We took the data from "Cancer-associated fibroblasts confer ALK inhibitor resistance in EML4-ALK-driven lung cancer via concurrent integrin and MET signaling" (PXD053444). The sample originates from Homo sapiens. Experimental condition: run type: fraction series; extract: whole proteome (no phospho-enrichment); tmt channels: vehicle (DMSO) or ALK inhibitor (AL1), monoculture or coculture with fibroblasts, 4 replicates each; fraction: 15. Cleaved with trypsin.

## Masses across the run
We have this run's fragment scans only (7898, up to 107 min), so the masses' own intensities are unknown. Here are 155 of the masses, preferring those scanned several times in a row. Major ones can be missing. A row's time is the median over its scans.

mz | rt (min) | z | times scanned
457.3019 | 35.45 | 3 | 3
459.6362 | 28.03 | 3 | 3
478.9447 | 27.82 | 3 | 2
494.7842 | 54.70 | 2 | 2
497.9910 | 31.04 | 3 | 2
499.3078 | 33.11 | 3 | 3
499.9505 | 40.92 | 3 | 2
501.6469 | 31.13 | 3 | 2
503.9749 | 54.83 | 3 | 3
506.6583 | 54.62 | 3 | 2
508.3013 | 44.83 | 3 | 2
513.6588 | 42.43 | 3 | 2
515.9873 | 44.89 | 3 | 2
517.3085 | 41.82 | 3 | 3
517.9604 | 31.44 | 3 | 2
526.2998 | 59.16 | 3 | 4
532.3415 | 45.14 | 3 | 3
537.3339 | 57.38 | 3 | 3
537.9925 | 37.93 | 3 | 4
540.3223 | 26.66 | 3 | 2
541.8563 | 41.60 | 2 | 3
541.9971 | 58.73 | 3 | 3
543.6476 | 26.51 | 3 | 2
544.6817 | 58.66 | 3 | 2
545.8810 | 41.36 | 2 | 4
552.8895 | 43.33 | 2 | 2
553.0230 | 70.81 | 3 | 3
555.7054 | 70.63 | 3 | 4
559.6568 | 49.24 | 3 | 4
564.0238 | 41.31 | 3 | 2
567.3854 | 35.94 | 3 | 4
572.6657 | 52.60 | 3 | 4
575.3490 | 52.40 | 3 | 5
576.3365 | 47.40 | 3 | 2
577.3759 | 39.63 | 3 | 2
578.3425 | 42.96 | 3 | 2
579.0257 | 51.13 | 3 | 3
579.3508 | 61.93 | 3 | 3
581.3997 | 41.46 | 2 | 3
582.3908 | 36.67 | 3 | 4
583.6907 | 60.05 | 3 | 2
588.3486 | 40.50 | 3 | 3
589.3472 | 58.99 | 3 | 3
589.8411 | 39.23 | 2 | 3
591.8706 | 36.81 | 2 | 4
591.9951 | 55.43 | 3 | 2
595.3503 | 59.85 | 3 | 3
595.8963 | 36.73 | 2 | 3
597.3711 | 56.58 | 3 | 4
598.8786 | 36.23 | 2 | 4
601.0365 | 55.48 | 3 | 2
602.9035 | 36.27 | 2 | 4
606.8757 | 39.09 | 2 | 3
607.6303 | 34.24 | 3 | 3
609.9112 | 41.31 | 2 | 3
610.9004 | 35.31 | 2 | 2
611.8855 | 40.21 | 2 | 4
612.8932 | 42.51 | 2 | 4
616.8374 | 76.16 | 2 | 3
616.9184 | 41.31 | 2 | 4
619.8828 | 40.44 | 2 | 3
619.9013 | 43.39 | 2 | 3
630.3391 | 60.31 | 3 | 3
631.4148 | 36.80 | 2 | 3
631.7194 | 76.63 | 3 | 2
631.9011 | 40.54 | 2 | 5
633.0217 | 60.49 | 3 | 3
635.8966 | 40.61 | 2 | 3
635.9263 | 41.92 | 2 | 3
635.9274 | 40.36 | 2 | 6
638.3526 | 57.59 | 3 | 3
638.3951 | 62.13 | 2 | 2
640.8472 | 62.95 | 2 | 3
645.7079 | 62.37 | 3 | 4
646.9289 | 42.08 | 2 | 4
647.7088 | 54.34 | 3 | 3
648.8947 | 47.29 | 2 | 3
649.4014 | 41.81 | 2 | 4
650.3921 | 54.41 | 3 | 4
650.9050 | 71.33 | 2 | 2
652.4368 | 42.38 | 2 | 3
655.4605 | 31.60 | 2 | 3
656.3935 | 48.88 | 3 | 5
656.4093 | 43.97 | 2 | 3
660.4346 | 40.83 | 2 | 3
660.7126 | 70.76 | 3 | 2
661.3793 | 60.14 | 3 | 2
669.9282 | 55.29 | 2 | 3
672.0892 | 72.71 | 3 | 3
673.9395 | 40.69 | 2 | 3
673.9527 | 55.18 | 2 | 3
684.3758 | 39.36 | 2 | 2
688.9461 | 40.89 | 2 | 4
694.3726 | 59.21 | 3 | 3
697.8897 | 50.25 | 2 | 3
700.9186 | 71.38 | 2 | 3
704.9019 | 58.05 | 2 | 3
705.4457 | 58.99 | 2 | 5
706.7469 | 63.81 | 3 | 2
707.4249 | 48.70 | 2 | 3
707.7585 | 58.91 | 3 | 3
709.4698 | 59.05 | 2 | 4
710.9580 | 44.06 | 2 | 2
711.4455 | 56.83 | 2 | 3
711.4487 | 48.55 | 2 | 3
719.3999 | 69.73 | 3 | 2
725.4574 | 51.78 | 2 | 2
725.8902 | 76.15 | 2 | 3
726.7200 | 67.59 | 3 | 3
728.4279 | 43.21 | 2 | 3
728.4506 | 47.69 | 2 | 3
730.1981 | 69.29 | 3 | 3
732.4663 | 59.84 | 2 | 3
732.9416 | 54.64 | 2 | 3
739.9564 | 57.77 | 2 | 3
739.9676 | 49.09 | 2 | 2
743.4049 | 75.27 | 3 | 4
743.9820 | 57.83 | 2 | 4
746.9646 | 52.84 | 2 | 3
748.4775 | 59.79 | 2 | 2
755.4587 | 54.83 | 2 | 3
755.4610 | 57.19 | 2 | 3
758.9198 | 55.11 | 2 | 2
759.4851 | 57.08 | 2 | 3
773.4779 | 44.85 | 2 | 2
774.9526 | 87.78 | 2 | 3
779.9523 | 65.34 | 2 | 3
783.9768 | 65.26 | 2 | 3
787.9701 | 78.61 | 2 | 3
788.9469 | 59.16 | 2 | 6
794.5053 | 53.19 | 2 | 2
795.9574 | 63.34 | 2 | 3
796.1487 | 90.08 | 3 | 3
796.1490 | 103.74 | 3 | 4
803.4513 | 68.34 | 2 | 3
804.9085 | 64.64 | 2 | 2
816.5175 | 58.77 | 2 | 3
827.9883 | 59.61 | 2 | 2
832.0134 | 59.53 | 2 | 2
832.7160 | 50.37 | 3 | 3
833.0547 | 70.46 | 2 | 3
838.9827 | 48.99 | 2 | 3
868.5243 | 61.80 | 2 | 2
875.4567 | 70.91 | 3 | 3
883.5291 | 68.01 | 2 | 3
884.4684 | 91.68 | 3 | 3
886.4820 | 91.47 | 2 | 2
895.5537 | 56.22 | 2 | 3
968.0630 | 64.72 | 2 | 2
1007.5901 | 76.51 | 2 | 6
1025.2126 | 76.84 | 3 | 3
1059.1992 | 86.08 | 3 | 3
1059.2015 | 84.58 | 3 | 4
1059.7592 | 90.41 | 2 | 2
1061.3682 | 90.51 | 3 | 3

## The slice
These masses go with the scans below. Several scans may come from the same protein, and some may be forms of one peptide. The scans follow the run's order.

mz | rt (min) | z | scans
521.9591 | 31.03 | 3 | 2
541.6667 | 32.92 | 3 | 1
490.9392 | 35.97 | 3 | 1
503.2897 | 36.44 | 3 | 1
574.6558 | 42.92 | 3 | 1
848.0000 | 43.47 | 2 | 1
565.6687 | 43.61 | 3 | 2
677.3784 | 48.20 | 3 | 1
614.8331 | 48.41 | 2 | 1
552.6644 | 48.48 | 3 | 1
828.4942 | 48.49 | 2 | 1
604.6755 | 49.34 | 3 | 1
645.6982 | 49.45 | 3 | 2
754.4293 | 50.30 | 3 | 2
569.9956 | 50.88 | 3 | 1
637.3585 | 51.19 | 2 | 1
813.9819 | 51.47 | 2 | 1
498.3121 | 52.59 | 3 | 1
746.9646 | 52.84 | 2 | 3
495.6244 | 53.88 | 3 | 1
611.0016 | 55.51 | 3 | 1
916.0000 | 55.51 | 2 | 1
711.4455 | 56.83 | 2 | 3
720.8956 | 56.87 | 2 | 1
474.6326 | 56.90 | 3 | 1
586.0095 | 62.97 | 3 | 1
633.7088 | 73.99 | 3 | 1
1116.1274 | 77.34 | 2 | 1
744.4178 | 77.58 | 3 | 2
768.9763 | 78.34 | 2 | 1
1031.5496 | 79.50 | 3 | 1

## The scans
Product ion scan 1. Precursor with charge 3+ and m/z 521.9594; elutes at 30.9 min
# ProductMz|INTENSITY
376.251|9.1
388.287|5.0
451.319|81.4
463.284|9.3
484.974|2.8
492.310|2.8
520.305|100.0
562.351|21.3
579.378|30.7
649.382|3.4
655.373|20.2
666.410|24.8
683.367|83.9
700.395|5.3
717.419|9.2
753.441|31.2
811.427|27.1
Peak assignments:
y(1)	451.32
y(2)	579.38
y(3)	666.41
y(4)	753.44
b(1)	376.25
b(2)	463.28
b(3)	520.31
b(4)	683.37
b(5)	811.43
y(2)-NH3	562.35
y(3)-NH3	649.38
a(3)	492.31
a(4)	655.37
Peptide: (tmtpro)-ASGYQSSQK(tmtpro)
Reliability: very high, 99%
From: Hepatoma-derived growth factor (HDGF, P51858)

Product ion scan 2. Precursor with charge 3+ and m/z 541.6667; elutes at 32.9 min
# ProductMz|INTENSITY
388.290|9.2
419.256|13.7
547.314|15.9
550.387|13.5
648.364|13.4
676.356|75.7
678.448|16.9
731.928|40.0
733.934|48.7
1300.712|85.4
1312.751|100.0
Peak assignments:
y(2)	550.39
y(3)	678.45
b(1)	419.26
b(2)	547.31
b(3)	676.36
a(3)	648.36
Peptide: (tmtpro)-NQELRQVK(tmtpro)
Reliability: high, 90%
From: Importin-5 (IPO5, O00410) (or a close relative)

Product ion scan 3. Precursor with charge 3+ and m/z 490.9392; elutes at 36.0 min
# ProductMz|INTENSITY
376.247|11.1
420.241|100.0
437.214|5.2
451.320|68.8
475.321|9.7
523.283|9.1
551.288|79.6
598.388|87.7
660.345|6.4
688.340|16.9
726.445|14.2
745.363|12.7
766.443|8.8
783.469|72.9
Peak assignments:
y(1)	451.32
y(2)	598.39
y(3)	726.45
y(4)	783.47
b(1)	420.24
b(3)	688.34
b(4)	745.36
b(5)^2	437.21
y(4)-NH3	766.44
a(2)	523.28
a(3)	660.35
Peptide: (tmtpro)-DMHGQFK(tmtpro)
Reliability: very high, 99%
From: Protein transport protein Sec23A (SEC23A, Q15436)

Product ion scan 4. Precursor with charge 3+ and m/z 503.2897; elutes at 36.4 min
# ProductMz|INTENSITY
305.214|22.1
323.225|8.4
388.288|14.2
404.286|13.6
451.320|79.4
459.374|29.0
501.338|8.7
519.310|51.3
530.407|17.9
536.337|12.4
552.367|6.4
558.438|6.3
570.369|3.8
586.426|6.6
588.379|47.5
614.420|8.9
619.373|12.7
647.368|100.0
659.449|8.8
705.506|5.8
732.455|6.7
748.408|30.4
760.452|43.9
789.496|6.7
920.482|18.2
Peak assignments:
y(1)	451.32
y(2)	588.38
y(3)	748.41
b(1)	404.29
b(2)	519.31
b(3)	647.37
b(4)	760.45
b(5)	920.48
y(2)-H2O	570.37
a(3)	619.37
a(4)	732.46
whole tag	305.21
Peptide: (tmtpro)-VDQIC(cam)HK(tmtpro)
Reliability: very high, 99%
From: SUMO-activating enzyme subunit 1 (SAE1, Q9UBE0)

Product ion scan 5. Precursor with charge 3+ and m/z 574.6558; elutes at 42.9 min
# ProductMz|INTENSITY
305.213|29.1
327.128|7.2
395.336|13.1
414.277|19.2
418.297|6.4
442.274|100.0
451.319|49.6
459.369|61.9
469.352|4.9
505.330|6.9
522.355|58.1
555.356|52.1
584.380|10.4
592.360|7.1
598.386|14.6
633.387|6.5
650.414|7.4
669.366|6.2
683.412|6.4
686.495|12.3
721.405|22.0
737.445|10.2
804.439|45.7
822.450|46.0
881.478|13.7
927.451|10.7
Peak assignments:
y(1)	451.32
y(2)	522.36
y(3)	650.41
y(4)	737.45
b(1)	418.30
b(2)	505.33
b(3)	592.36
b(4)	721.41
b(5)	822.45
y(3)-NH3	633.39
b(5)-H2O	804.44
whole tag	305.21
Peptide: (tmtpro)-LSSETYSQAK(tmtpro)
Reliability: very high, 99%
From: RNA cytosine C(5)-methyltransferase NSUN2 (NSUN2, Q08J23)

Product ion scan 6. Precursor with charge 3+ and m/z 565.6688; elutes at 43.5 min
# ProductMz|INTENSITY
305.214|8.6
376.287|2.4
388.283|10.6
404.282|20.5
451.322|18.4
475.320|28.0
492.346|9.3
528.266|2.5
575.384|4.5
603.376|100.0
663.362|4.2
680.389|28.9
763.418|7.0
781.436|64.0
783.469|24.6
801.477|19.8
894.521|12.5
Peak assignments:
y(1)	451.32
y(3)	680.39
y(4)	781.44
y(5)	894.52
b(1)	404.28
b(2)	475.32
b(3)	603.38
b(5)	801.48
y(3)-NH3	663.36
b(5)-H2O	783.47
a(1)	376.29
a(3)	575.38
int(PTITD)	528.27
whole tag	305.21
Peptide: (tmtpro)-VAQPTITDNK(tmtpro)
Reliability: very high, 99%
From: Filamin-A (FLNA, P21333)

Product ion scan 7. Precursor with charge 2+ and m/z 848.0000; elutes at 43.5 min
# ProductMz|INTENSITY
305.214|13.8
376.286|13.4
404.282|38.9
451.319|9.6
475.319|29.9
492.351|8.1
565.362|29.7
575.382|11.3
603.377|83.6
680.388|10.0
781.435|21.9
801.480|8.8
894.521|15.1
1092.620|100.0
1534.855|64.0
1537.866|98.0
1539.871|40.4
Same neutral mass as scan 6, in a different charge state and at about the same time. Recurring here: scan 6's b(1), b(2), b(3), b(5), y(1), y(3), y(4) and y(5).
Peak assignments:
y(1)	451.32
y(2)	565.36
y(3)	680.39
y(4)	781.44
y(5)	894.52
y(7)	1092.62
b(1)	404.28
b(2)	475.32
b(3)	603.38
b(5)	801.48
a(1)	376.29
a(3)	575.38
whole tag	305.21
Peptide: (tmtpro)-VAQPTITDNK(tmtpro)
Reliability: very high, 99%
From: Filamin-A (FLNA, P21333)

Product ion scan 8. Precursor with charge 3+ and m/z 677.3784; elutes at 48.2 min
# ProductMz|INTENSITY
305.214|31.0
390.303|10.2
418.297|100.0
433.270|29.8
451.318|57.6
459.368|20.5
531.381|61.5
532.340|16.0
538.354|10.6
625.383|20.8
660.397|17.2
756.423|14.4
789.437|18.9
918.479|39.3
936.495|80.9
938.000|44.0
Peak assignments:
y(1)	451.32
y(2)	538.35
y(3)	625.38
y(4)	756.42
b(1)	433.27
b(2)	532.34
b(3)	660.40
b(4)	789.44
b(5)	918.48
whole tag	305.21
Peptide: (tmtpro)-QVQEEISRMSSK(tmtpro)
Reliability: very high, 99%
From: Nucleoporin p58/p45 (NUP58, Q9BVL2)

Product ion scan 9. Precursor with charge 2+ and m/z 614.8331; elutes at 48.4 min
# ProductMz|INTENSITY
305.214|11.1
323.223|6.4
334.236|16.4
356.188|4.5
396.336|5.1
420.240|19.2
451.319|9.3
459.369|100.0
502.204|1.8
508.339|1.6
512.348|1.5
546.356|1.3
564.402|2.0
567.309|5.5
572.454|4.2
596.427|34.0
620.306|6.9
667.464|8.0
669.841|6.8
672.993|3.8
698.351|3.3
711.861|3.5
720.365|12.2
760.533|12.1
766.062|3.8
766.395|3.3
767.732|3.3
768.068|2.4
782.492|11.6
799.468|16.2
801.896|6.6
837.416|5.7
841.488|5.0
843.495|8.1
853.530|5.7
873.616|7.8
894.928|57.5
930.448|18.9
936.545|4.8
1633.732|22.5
Peak assignments: no assignments
Peptide: no confident match

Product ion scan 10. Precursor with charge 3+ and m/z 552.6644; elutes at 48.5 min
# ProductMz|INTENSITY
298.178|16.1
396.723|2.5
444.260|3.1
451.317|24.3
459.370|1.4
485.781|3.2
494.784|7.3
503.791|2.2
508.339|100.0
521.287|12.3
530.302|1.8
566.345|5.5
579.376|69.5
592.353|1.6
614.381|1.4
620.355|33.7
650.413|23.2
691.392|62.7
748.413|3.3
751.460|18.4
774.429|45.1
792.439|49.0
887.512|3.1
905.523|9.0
Peak assignments:
y(1)	451.32
y(2)	508.34
y(3)	579.38
y(4)	650.41
y(5)	751.46
b(2)	521.29
b(3)	620.36
b(4)	691.39
b(5)	792.44
b(6)	905.52
b(5)-H2O	774.43
b(6)-H2O	887.51
Peptide: (tmtpro)-SEVATLTAAGK(tmtpro)
Reliability: very high, 99%
From: ATP synthase F(1) complex subunit gamma, mitochondrial (ATP5F1C, P36542)

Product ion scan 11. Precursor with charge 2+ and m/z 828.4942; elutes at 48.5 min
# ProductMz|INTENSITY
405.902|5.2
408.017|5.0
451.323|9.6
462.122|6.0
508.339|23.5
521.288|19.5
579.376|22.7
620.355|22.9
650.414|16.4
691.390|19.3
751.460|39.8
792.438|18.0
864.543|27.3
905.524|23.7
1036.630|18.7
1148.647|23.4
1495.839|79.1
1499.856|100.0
The same neutral mass as scan 10, at another charge and at about the same time. Recurring here: that scan's b(4), b(5), b(6), y(1), y(2), y(3), y(4) and y(5).
Peak assignments:
y(1)	451.32
y(2)	508.34
y(3)	579.38
y(4)	650.41
y(5)	751.46
y(6)	864.54
y(8)	1036.63
b(2)	521.29
b(3)	620.36
b(4)	691.39
b(5)	792.44
b(6)	905.52
b(9)	1148.65
Peptide: (tmtpro)-SEVATLTAAGK(tmtpro)
Reliability: very high, 99%
From: ATP synthase F(1) complex subunit gamma, mitochondrial (ATP5F1C, P36542)

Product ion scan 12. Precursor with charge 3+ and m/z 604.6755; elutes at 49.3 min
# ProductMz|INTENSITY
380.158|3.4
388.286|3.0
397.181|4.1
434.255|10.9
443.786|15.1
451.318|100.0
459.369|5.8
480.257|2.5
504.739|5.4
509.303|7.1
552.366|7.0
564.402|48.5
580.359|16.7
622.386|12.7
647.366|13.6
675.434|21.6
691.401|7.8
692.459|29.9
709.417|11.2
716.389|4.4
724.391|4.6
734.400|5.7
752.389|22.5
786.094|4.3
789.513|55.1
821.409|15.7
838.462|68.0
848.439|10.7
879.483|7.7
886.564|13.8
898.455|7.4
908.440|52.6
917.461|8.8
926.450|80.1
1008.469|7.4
Peak assignments:
y(1)	451.32
y(2)	564.40
y(3)	692.46
y(4)	789.51
y(5)	886.56
y(5)^2	443.79
b(1)	434.26
b(4)	752.39
b(6)	926.45
y(3)-NH3	675.43
b(5)-H2O	821.41
b(6)-H2O	908.44
a(4)	724.39
a(6)	898.46
Peptide: (tmtpro)-ENGFSSPPQIK(tmtpro)
Reliability: very high, 99%
From: DNA topoisomerase 1 (TOP1, P11387)
Probably co-isolated: (tmtpro)-ENVSNC(cam)IQLK(tmtpro) (3+, m/z 605.01): b(3) 647.37, b(4) 734.40, b(5) 848.44, b(6) 1008.47

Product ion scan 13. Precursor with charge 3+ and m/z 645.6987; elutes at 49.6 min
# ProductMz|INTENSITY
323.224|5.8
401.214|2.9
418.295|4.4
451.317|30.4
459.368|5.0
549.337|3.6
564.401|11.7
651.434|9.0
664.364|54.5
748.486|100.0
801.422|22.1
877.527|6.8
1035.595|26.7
Peak assignments:
y(1)	451.32
y(2)	564.40
y(3)	651.43
y(4)	748.49
y(5)	877.53
y(7)	1035.60
b(1)	418.30
b(2)	549.34
b(3)	664.36
b(4)	801.42
b(4)^2	401.21
Peptide: (tmtpro)-LMDHVGTEPSIK(tmtpro)
Reliability: very high, 99%
From: Dolichyl-diphosphooligosaccharide--protein glycosyltransferase subunit 2 (RPN2, P04844)

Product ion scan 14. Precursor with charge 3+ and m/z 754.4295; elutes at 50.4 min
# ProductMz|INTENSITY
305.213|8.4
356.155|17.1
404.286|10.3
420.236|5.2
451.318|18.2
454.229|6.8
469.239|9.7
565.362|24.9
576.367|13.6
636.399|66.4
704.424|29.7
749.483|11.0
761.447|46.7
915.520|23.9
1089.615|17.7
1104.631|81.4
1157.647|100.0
Peak assignments:
y(1)	451.32
y(2)	565.36
y(3)	636.40
y(4)	749.48
y(8)	1104.63
b(1)	404.29
b(3)	576.37
b(4)	704.42
b(5)	761.45
b(7)	915.52
b(9)	1157.65
int(PSGN)	356.16
int(PSGNI)	469.24
whole tag	305.21
Peptide: (tmtpro)-VTAQGPGLEPSGNIANK(tmtpro)
Reliability: very high, 99%
From: Filamin-A (FLNA, P21333)

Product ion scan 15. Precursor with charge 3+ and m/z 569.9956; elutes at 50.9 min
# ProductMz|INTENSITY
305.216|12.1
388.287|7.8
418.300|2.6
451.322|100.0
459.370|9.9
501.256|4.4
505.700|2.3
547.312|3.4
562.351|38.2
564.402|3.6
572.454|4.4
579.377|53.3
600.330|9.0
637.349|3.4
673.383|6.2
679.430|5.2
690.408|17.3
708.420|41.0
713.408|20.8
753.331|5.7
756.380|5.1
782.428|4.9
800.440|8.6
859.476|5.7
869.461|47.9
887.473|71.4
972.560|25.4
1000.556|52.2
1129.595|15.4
Peak assignments:
y(1)	451.32
y(2)	579.38
y(3)	708.42
b(4)	501.26
b(5)	600.33
b(6)	713.41
b(7)	800.44
b(8)	887.47
b(9)	1000.56
b(10)	1129.60
y(2)-NH3	562.35
y(3)-H2O	690.41
b(7)-H2O	782.43
b(8)-H2O	869.46
a(8)	859.48
a(9)	972.56
whole tag	305.22
Peptide: SAWRVISSIEQK(tmtpro)
Reliability: very high, 99%
From: 14-3-3 protein theta (YWHAQ, P27348)

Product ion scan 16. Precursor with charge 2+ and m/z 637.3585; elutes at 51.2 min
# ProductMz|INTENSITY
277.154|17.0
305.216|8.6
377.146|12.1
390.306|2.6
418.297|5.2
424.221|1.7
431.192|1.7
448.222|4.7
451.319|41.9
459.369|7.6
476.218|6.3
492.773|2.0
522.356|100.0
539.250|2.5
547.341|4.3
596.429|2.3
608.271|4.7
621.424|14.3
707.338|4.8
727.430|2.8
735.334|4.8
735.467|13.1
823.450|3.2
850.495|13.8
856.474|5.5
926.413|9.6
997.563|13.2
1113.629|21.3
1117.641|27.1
Peak assignments:
y(1)	451.32
y(2)	522.36
y(3)	621.42
y(4)	735.47
y(5)	850.50
y(6)	997.56
b(2)	277.15
b(3)	424.22
b(4)	539.25
b(6)-NH3	735.33
int(FDN)	377.15
whole tag	305.22
Peptide: YIFDNVAK(tmtpro)
Reliability: very high, 99%
From: Reticulocalbin-1 (RCN1, Q15293)

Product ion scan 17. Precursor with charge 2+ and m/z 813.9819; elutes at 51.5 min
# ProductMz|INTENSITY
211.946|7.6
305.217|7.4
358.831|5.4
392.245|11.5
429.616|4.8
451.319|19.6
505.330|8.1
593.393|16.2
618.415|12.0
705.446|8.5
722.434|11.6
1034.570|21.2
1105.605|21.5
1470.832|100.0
Peak assignments:
y(1)	451.32
y(3)	593.39
y(4)	722.43
b(1)	392.25
b(2)	505.33
b(3)	618.42
b(4)	705.45
b(7)	1034.57
b(8)	1105.61
whole tag	305.22
Peptide: (tmtpro)-SLLSAEEAAK(tmtpro)
Reliability: very high, 99%
From: Staphylococcal nuclease domain-containing protein 1 (SND1, Q7KZF4)

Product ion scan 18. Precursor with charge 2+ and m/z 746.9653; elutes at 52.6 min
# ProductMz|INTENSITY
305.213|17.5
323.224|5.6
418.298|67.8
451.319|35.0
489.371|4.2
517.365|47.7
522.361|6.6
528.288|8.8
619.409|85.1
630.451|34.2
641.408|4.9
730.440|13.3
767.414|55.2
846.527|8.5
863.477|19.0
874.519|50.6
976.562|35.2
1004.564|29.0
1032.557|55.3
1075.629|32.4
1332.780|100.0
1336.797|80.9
Peak assignments:
y(1)	451.32
y(2)	522.36
y(3)	619.41
y(5)	863.48
y(6)	976.56
y(7)	1075.63
b(1)	418.30
b(2)	517.37
b(3)	630.45
b(5)	874.52
y(4)-H2O	730.44
a(2)	489.37
a(5)	846.53
whole tag	305.21
Peptide: (tmtpro)-LVIDEPAK(tmtpro)
Reliability: very high, 99%
From: Hepatoma-derived growth factor (HDGF, P51858)

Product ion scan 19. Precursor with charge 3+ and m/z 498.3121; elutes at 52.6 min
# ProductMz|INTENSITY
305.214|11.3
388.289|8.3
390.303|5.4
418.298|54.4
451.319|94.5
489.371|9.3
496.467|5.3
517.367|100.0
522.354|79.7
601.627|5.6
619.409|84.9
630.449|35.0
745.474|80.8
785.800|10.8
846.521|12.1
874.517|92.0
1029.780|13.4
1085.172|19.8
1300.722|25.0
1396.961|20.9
The same neutral mass as scan 18, in a different charge state and at about the same time. The peaks in common include that scan's b(1), b(2), b(3), b(5), y(1), y(2) and y(3).
Peak assignments:
y(1)	451.32
y(2)	522.35
y(3)	619.41
b(1)	418.30
b(2)	517.37
b(3)	630.45
b(4)	745.47
b(5)	874.52
a(1)	390.30
a(2)	489.37
a(5)	846.52
whole tag	305.21
Peptide: (tmtpro)-LVIDEPAK(tmtpro)
Reliability: very high, 99%
From: Hepatoma-derived growth factor (HDGF, P51858)

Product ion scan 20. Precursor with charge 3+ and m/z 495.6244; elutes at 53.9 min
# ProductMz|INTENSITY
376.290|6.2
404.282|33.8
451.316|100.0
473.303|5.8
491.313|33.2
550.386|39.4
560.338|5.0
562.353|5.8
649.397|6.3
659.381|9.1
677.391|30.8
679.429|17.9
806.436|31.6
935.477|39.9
Peak assignments:
y(1)	451.32
y(2)	550.39
y(3)	679.43
b(1)	404.28
b(2)	491.31
b(3)	677.39
b(4)	806.44
b(5)	935.48
b(2)-H2O	473.30
b(3)-H2O	659.38
a(1)	376.29
a(3)	649.40
Peptide: (tmtpro)-VSWEEVK(tmtpro)
Reliability: very high, 99%
From: Histidine--tRNA ligase, cytoplasmic (HARS1, P12081)

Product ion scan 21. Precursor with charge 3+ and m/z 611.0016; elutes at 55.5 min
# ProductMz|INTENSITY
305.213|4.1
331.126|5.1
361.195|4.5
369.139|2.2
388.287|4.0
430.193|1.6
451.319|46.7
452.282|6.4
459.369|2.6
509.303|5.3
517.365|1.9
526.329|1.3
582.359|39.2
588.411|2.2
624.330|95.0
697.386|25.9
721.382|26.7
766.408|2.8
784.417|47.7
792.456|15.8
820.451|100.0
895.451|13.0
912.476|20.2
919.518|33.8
Peak assignments:
y(1)	451.32
y(2)	582.36
y(3)	697.39
y(4)	784.42
y(5)	912.48
b(1)	452.28
b(2)	509.30
b(3)	624.33
b(4)	721.38
b(5)	820.45
b(6)	919.52
y(4)-H2O	766.41
y(5)-NH3	895.45
a(5)	792.46
int(QSD)	331.13
int(VQSD)	430.19
whole tag	305.21
Peptide: (tmtpro)-FGDPVVQSDMK(tmtpro)
Reliability: very high, 99%
From: Heat shock 70 kDa protein 1A (HSPA1A, P0DMV8)

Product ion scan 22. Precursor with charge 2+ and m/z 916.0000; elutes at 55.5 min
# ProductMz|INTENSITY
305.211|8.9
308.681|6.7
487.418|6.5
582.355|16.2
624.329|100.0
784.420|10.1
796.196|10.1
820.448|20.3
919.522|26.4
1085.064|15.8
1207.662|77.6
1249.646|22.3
Same neutral mass as scan 21, in a different charge state and at about the same time. Recurring here: scan 21's b(3), b(5), b(6), y(2) and y(4).
Peak assignments:
y(2)	582.36
y(4)	784.42
y(8)	1207.66
b(3)	624.33
b(5)	820.45
b(6)	919.52
b(9)	1249.65
whole tag	305.21
Peptide: (tmtpro)-FGDPVVQSDMK(tmtpro)
Reliability: very high, 99%
From: Heat shock 70 kDa protein 1A (HSPA1A, P0DMV8)

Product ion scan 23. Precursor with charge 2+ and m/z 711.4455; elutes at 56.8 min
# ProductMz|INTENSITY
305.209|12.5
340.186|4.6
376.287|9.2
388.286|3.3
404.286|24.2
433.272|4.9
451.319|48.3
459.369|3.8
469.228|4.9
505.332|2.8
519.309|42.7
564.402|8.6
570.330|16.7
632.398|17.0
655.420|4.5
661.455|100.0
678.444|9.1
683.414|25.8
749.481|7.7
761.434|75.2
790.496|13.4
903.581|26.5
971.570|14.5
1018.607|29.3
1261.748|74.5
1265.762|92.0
Peak assignments:
y(1)	451.32
y(2)	564.40
y(3)	661.46
y(4)	790.50
y(5)	903.58
y(6)	1018.61
b(1)	404.29
b(2)	519.31
b(3)	632.40
b(4)	761.43
b(6)	971.57
a(1)	376.29
int(LEP)	340.19
Peptide: (tmtpro)-VDLEPLK(tmtpro)
Reliability: very high, 99%
From: Nestin (NES, P48681)

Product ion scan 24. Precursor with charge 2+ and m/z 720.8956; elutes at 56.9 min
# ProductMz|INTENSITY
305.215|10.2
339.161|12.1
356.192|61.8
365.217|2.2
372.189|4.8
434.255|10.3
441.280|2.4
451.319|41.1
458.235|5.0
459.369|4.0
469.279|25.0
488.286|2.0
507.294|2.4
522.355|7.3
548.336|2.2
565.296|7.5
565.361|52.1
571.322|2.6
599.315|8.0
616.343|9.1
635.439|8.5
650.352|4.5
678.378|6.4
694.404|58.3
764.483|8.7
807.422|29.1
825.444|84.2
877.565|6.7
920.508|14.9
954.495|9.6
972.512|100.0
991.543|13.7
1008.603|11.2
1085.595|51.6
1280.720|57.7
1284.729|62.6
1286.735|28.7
Peak assignments:
y(1)	451.32
y(2)	565.36
y(3)	694.40
y(4)	825.44
y(5)	972.51
y(6)	1085.60
b(3)	356.19
b(4)	469.28
b(5)	616.34
y(2)-NH3	548.34
y(5)-H2O	954.50
b(3)-NH3	339.16
b(5)-NH3	599.32
a(4)	441.28
whole tag	305.22
Peptide: NLQLFMENK(tmtpro)
Reliability: very high, 99%
From: DNA topoisomerase 1 (TOP1, P11387) (or a close relative)

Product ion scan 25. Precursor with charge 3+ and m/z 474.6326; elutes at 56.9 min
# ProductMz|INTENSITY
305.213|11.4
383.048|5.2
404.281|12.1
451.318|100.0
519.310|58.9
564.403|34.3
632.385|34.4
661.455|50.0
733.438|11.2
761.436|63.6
The same neutral mass as scan 23, at another charge and at about the same time. The peaks in common include scan 23's b(1), b(2), b(4), y(1), y(2) and y(3).
Peak assignments:
y(1)	451.32
y(2)	564.40
y(3)	661.46
b(1)	404.28
b(2)	519.31
b(4)	761.44
a(4)	733.44
whole tag	305.21
Peptide: (tmtpro)-VDLEPLK(tmtpro)
Reliability: very high, 99%
From: Nestin (NES, P48681)

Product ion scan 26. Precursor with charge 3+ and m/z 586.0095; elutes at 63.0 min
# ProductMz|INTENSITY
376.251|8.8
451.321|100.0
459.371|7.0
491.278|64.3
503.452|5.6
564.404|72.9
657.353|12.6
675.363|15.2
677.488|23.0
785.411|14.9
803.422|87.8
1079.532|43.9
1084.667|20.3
Peak assignments:
y(1)	451.32
y(2)	564.40
y(3)	677.49
b(1)	376.25
b(2)	491.28
b(4)	675.36
b(5)	803.42
b(7)	1079.53
b(4)-H2O	657.35
b(5)-H2O	785.41
Peptide: (tmtpro)-ADPSQFELLK(tmtpro)
Reliability: very high, 99%
From: Ribosomal protein S6 kinase alpha-3 (RPS6KA3, P51812) (or a close relative)

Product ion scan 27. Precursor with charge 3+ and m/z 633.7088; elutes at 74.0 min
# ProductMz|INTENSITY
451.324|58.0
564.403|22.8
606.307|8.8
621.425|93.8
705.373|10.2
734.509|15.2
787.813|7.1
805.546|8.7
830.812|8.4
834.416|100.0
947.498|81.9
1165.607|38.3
Peak assignments:
y(1)	451.32
y(2)	564.40
y(3)	621.43
y(4)	734.51
y(5)	805.55
b(3)	606.31
b(4)	705.37
b(5)	834.42
b(6)	947.50
b(8)	1165.61
Peptide: (tmtpro)-DEGVELFAIGIK(tmtpro)
Reliability: very high, 99%
From: Collagen alpha-1(XII) chain (COL12A1, Q99715)

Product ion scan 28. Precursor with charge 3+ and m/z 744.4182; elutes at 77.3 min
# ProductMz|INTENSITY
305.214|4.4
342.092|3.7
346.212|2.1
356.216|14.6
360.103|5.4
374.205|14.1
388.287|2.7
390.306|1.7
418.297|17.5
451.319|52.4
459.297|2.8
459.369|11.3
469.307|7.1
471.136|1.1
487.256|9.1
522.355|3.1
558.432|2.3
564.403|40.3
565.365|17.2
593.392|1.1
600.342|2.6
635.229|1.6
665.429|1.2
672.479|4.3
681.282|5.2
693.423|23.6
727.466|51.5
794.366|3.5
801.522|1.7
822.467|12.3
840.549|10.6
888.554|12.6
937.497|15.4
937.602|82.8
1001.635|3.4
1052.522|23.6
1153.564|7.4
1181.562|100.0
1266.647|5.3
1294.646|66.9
Peak assignments:
y(1)	451.32
y(2)	564.40
y(3)	727.47
y(4)	840.55
y(5)	937.60
y(5)^2	469.31
b(1)	418.30
b(2)	565.37
b(3)	693.42
b(4)	822.47
b(5)	937.50
b(6)	1052.52
b(7)	1181.56
b(8)	1294.65
a(1)	390.31
a(3)	665.43
a(7)	1153.56
a(8)	1266.65
int(EDD-H2O)	342.09
int(EDD)	360.10
int(PLY)	374.21
whole tag	305.21
Peptide: (tmtpro)-LFQEDDEIPLYLK(tmtpro)
Reliability: very high, 99%
From: Cytochrome c oxidase subunit 7A2, mitochondrial (COX7A2, P14406)

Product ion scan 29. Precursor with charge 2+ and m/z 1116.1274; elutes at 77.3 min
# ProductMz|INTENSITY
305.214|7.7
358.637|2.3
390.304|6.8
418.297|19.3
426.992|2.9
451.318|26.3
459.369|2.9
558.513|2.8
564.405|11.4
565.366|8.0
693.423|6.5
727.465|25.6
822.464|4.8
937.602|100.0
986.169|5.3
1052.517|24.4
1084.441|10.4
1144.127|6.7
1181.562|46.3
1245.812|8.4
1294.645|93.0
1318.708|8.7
Same neutral mass as scan 28, at another charge and at about the same time. Recurring here: that scan's b(4), b(6), b(7), b(8), y(1), y(2), y(3) and y(5).
Peak assignments:
y(1)	451.32
y(2)	564.41
y(3)	727.47
y(5)	937.60
b(1)	418.30
b(2)	565.37
b(3)	693.42
b(4)	822.46
b(6)	1052.52
b(7)	1181.56
b(8)	1294.65
a(1)	390.30
whole tag	305.21
Peptide: (tmtpro)-LFQEDDEIPLYLK(tmtpro)
Reliability: very high, 99%
From: Cytochrome c oxidase subunit 7A2, mitochondrial (COX7A2, P14406)

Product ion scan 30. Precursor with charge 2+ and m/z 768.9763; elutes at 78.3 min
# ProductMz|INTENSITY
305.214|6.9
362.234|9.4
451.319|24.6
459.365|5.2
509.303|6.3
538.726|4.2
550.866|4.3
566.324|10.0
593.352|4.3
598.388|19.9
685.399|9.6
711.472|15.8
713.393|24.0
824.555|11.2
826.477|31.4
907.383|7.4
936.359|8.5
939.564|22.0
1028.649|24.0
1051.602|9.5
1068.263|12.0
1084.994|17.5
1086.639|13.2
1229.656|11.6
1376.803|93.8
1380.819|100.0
Peak assignments:
y(1)	451.32
y(2)	598.39
y(3)	711.47
y(4)	824.56
y(6)	1028.65
b(1)	362.23
b(2)	509.30
b(3)	566.32
b(4)	713.39
b(5)	826.48
b(6)	939.56
b(7)	1086.64
a(4)	685.40
whole tag	305.21
Peptide: (tmtpro)-GFGFILFK(tmtpro)
Reliability: very high, 99%
From: Heterogeneous nuclear ribonucleoprotein A/B (HNRNPAB, Q99729)

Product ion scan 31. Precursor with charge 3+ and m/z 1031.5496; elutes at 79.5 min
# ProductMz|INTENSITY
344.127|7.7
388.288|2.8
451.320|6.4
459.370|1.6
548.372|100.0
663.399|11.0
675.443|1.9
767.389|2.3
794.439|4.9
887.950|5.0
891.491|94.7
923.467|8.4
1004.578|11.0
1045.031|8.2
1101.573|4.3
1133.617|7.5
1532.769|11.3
Peak assignments:
y(1)	451.32
y(2)	548.37
y(3)	663.40
y(4)	794.44
y(5)	891.49
y(6)	1004.58
y(7)	1133.62
b(10)	1532.77
b(12)^2	887.95
b(13)^2	923.47
a(3)	675.44
int(PMD)	344.13
Peptide: (tmtpro)-IREYFGEFGEIEAIELPMDPK(tmtpro) picked at isotope +1
Reliability: very high, 99%
From: Heterogeneous nuclear ribonucleoprotein A/B (HNRNPAB, Q99729)

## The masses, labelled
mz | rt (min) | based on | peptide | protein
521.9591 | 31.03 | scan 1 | (tmtpro)-ASGYQSSQK(tmtpro) | HDGF
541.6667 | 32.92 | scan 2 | (tmtpro)-NQELRQVK(tmtpro) | IPO5 (or a close relative)
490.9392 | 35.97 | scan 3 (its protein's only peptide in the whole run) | (tmtpro)-DMHGQFK(tmtpro) | SEC23A (rests on one peptide)
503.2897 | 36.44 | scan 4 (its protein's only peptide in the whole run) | (tmtpro)-VDQIC(cam)HK(tmtpro) | SAE1 (rests on one peptide)
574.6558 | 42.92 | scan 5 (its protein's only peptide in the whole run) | (tmtpro)-LSSETYSQAK(tmtpro) | NSUN2 (rests on one peptide)
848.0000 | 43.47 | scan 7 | (tmtpro)-VAQPTITDNK(tmtpro) | FLNA
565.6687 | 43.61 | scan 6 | (tmtpro)-VAQPTITDNK(tmtpro) | FLNA
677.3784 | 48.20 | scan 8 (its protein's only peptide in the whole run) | (tmtpro)-QVQEEISRMSSK(tmtpro) | NUP58 (rests on one peptide)
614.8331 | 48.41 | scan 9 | unknown | -
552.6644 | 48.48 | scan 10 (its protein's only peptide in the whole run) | (tmtpro)-SEVATLTAAGK(tmtpro) | ATP5F1C (rests on one peptide)
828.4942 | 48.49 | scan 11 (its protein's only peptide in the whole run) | (tmtpro)-SEVATLTAAGK(tmtpro) | ATP5F1C (rests on one peptide)
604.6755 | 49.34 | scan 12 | (tmtpro)-ENGFSSPPQIK(tmtpro) | TOP1
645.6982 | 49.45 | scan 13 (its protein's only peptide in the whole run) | (tmtpro)-LMDHVGTEPSIK(tmtpro) | RPN2 (rests on one peptide)
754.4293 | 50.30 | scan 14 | (tmtpro)-VTAQGPGLEPSGNIANK(tmtpro) | FLNA
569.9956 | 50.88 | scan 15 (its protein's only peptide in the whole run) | SAWRVISSIEQK(tmtpro) | YWHAQ (rests on one peptide)
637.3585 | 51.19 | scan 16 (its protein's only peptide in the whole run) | YIFDNVAK(tmtpro) | RCN1 (rests on one peptide)
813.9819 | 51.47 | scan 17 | (tmtpro)-SLLSAEEAAK(tmtpro) | SND1
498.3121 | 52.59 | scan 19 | (tmtpro)-LVIDEPAK(tmtpro) | HDGF
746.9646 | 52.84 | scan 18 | (tmtpro)-LVIDEPAK(tmtpro) | HDGF
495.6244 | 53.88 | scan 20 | (tmtpro)-VSWEEVK(tmtpro) | HARS1
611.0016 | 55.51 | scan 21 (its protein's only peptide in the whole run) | (tmtpro)-FGDPVVQSDMK(tmtpro) | HSPA1A (rests on one peptide)
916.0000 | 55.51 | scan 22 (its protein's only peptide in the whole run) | (tmtpro)-FGDPVVQSDMK(tmtpro) | HSPA1A (rests on one peptide)
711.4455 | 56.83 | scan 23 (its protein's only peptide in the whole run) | (tmtpro)-VDLEPLK(tmtpro) | NES (rests on one peptide)
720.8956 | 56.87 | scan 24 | NLQLFMENK(tmtpro) | TOP1 (or a close relative)
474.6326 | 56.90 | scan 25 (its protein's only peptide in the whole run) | (tmtpro)-VDLEPLK(tmtpro) | NES (rests on one peptide)
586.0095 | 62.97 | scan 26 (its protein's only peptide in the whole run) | (tmtpro)-ADPSQFELLK(tmtpro) | RPS6KA3 (or a close relative) (rests on one peptide)
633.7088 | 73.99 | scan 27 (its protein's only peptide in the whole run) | (tmtpro)-DEGVELFAIGIK(tmtpro) | COL12A1 (rests on one peptide)
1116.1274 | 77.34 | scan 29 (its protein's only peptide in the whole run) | (tmtpro)-LFQEDDEIPLYLK(tmtpro) | COX7A2 (rests on one peptide)
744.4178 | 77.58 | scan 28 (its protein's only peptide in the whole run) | (tmtpro)-LFQEDDEIPLYLK(tmtpro) | COX7A2 (rests on one peptide)
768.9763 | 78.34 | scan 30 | (tmtpro)-GFGFILFK(tmtpro) | HNRNPAB
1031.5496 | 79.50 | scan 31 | (tmtpro)-IREYFGEFGEIEAIELPMDPK(tmtpro) picked at isotope +1 | HNRNPAB

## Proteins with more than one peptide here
- Scans 1, 18 and 19: 2 peptides of Hepatoma-derived growth factor (HDGF, P51858). These scans cover residues 97-105 and 139-146 of its 240 residues.
- Scans 6, 7 and 14: 2 peptides of Filamin-A (FLNA, P21333). These scans cover residues 384-400 and 1815-1824 of its 2647 residues.
- Scans 12 and 24: 2 peptides of DNA topoisomerase 1 (TOP1, P11387). These scans cover residues 107-117 and 550-558 of its 765 residues. 1 of the peptides could also come from a close relative.
- Scans 30 and 31: 2 peptides of Heterogeneous nuclear ribonucleoprotein A/B (HNRNPAB, Q99729). These scans cover residues 111-118 and 170-190 of its 332 residues.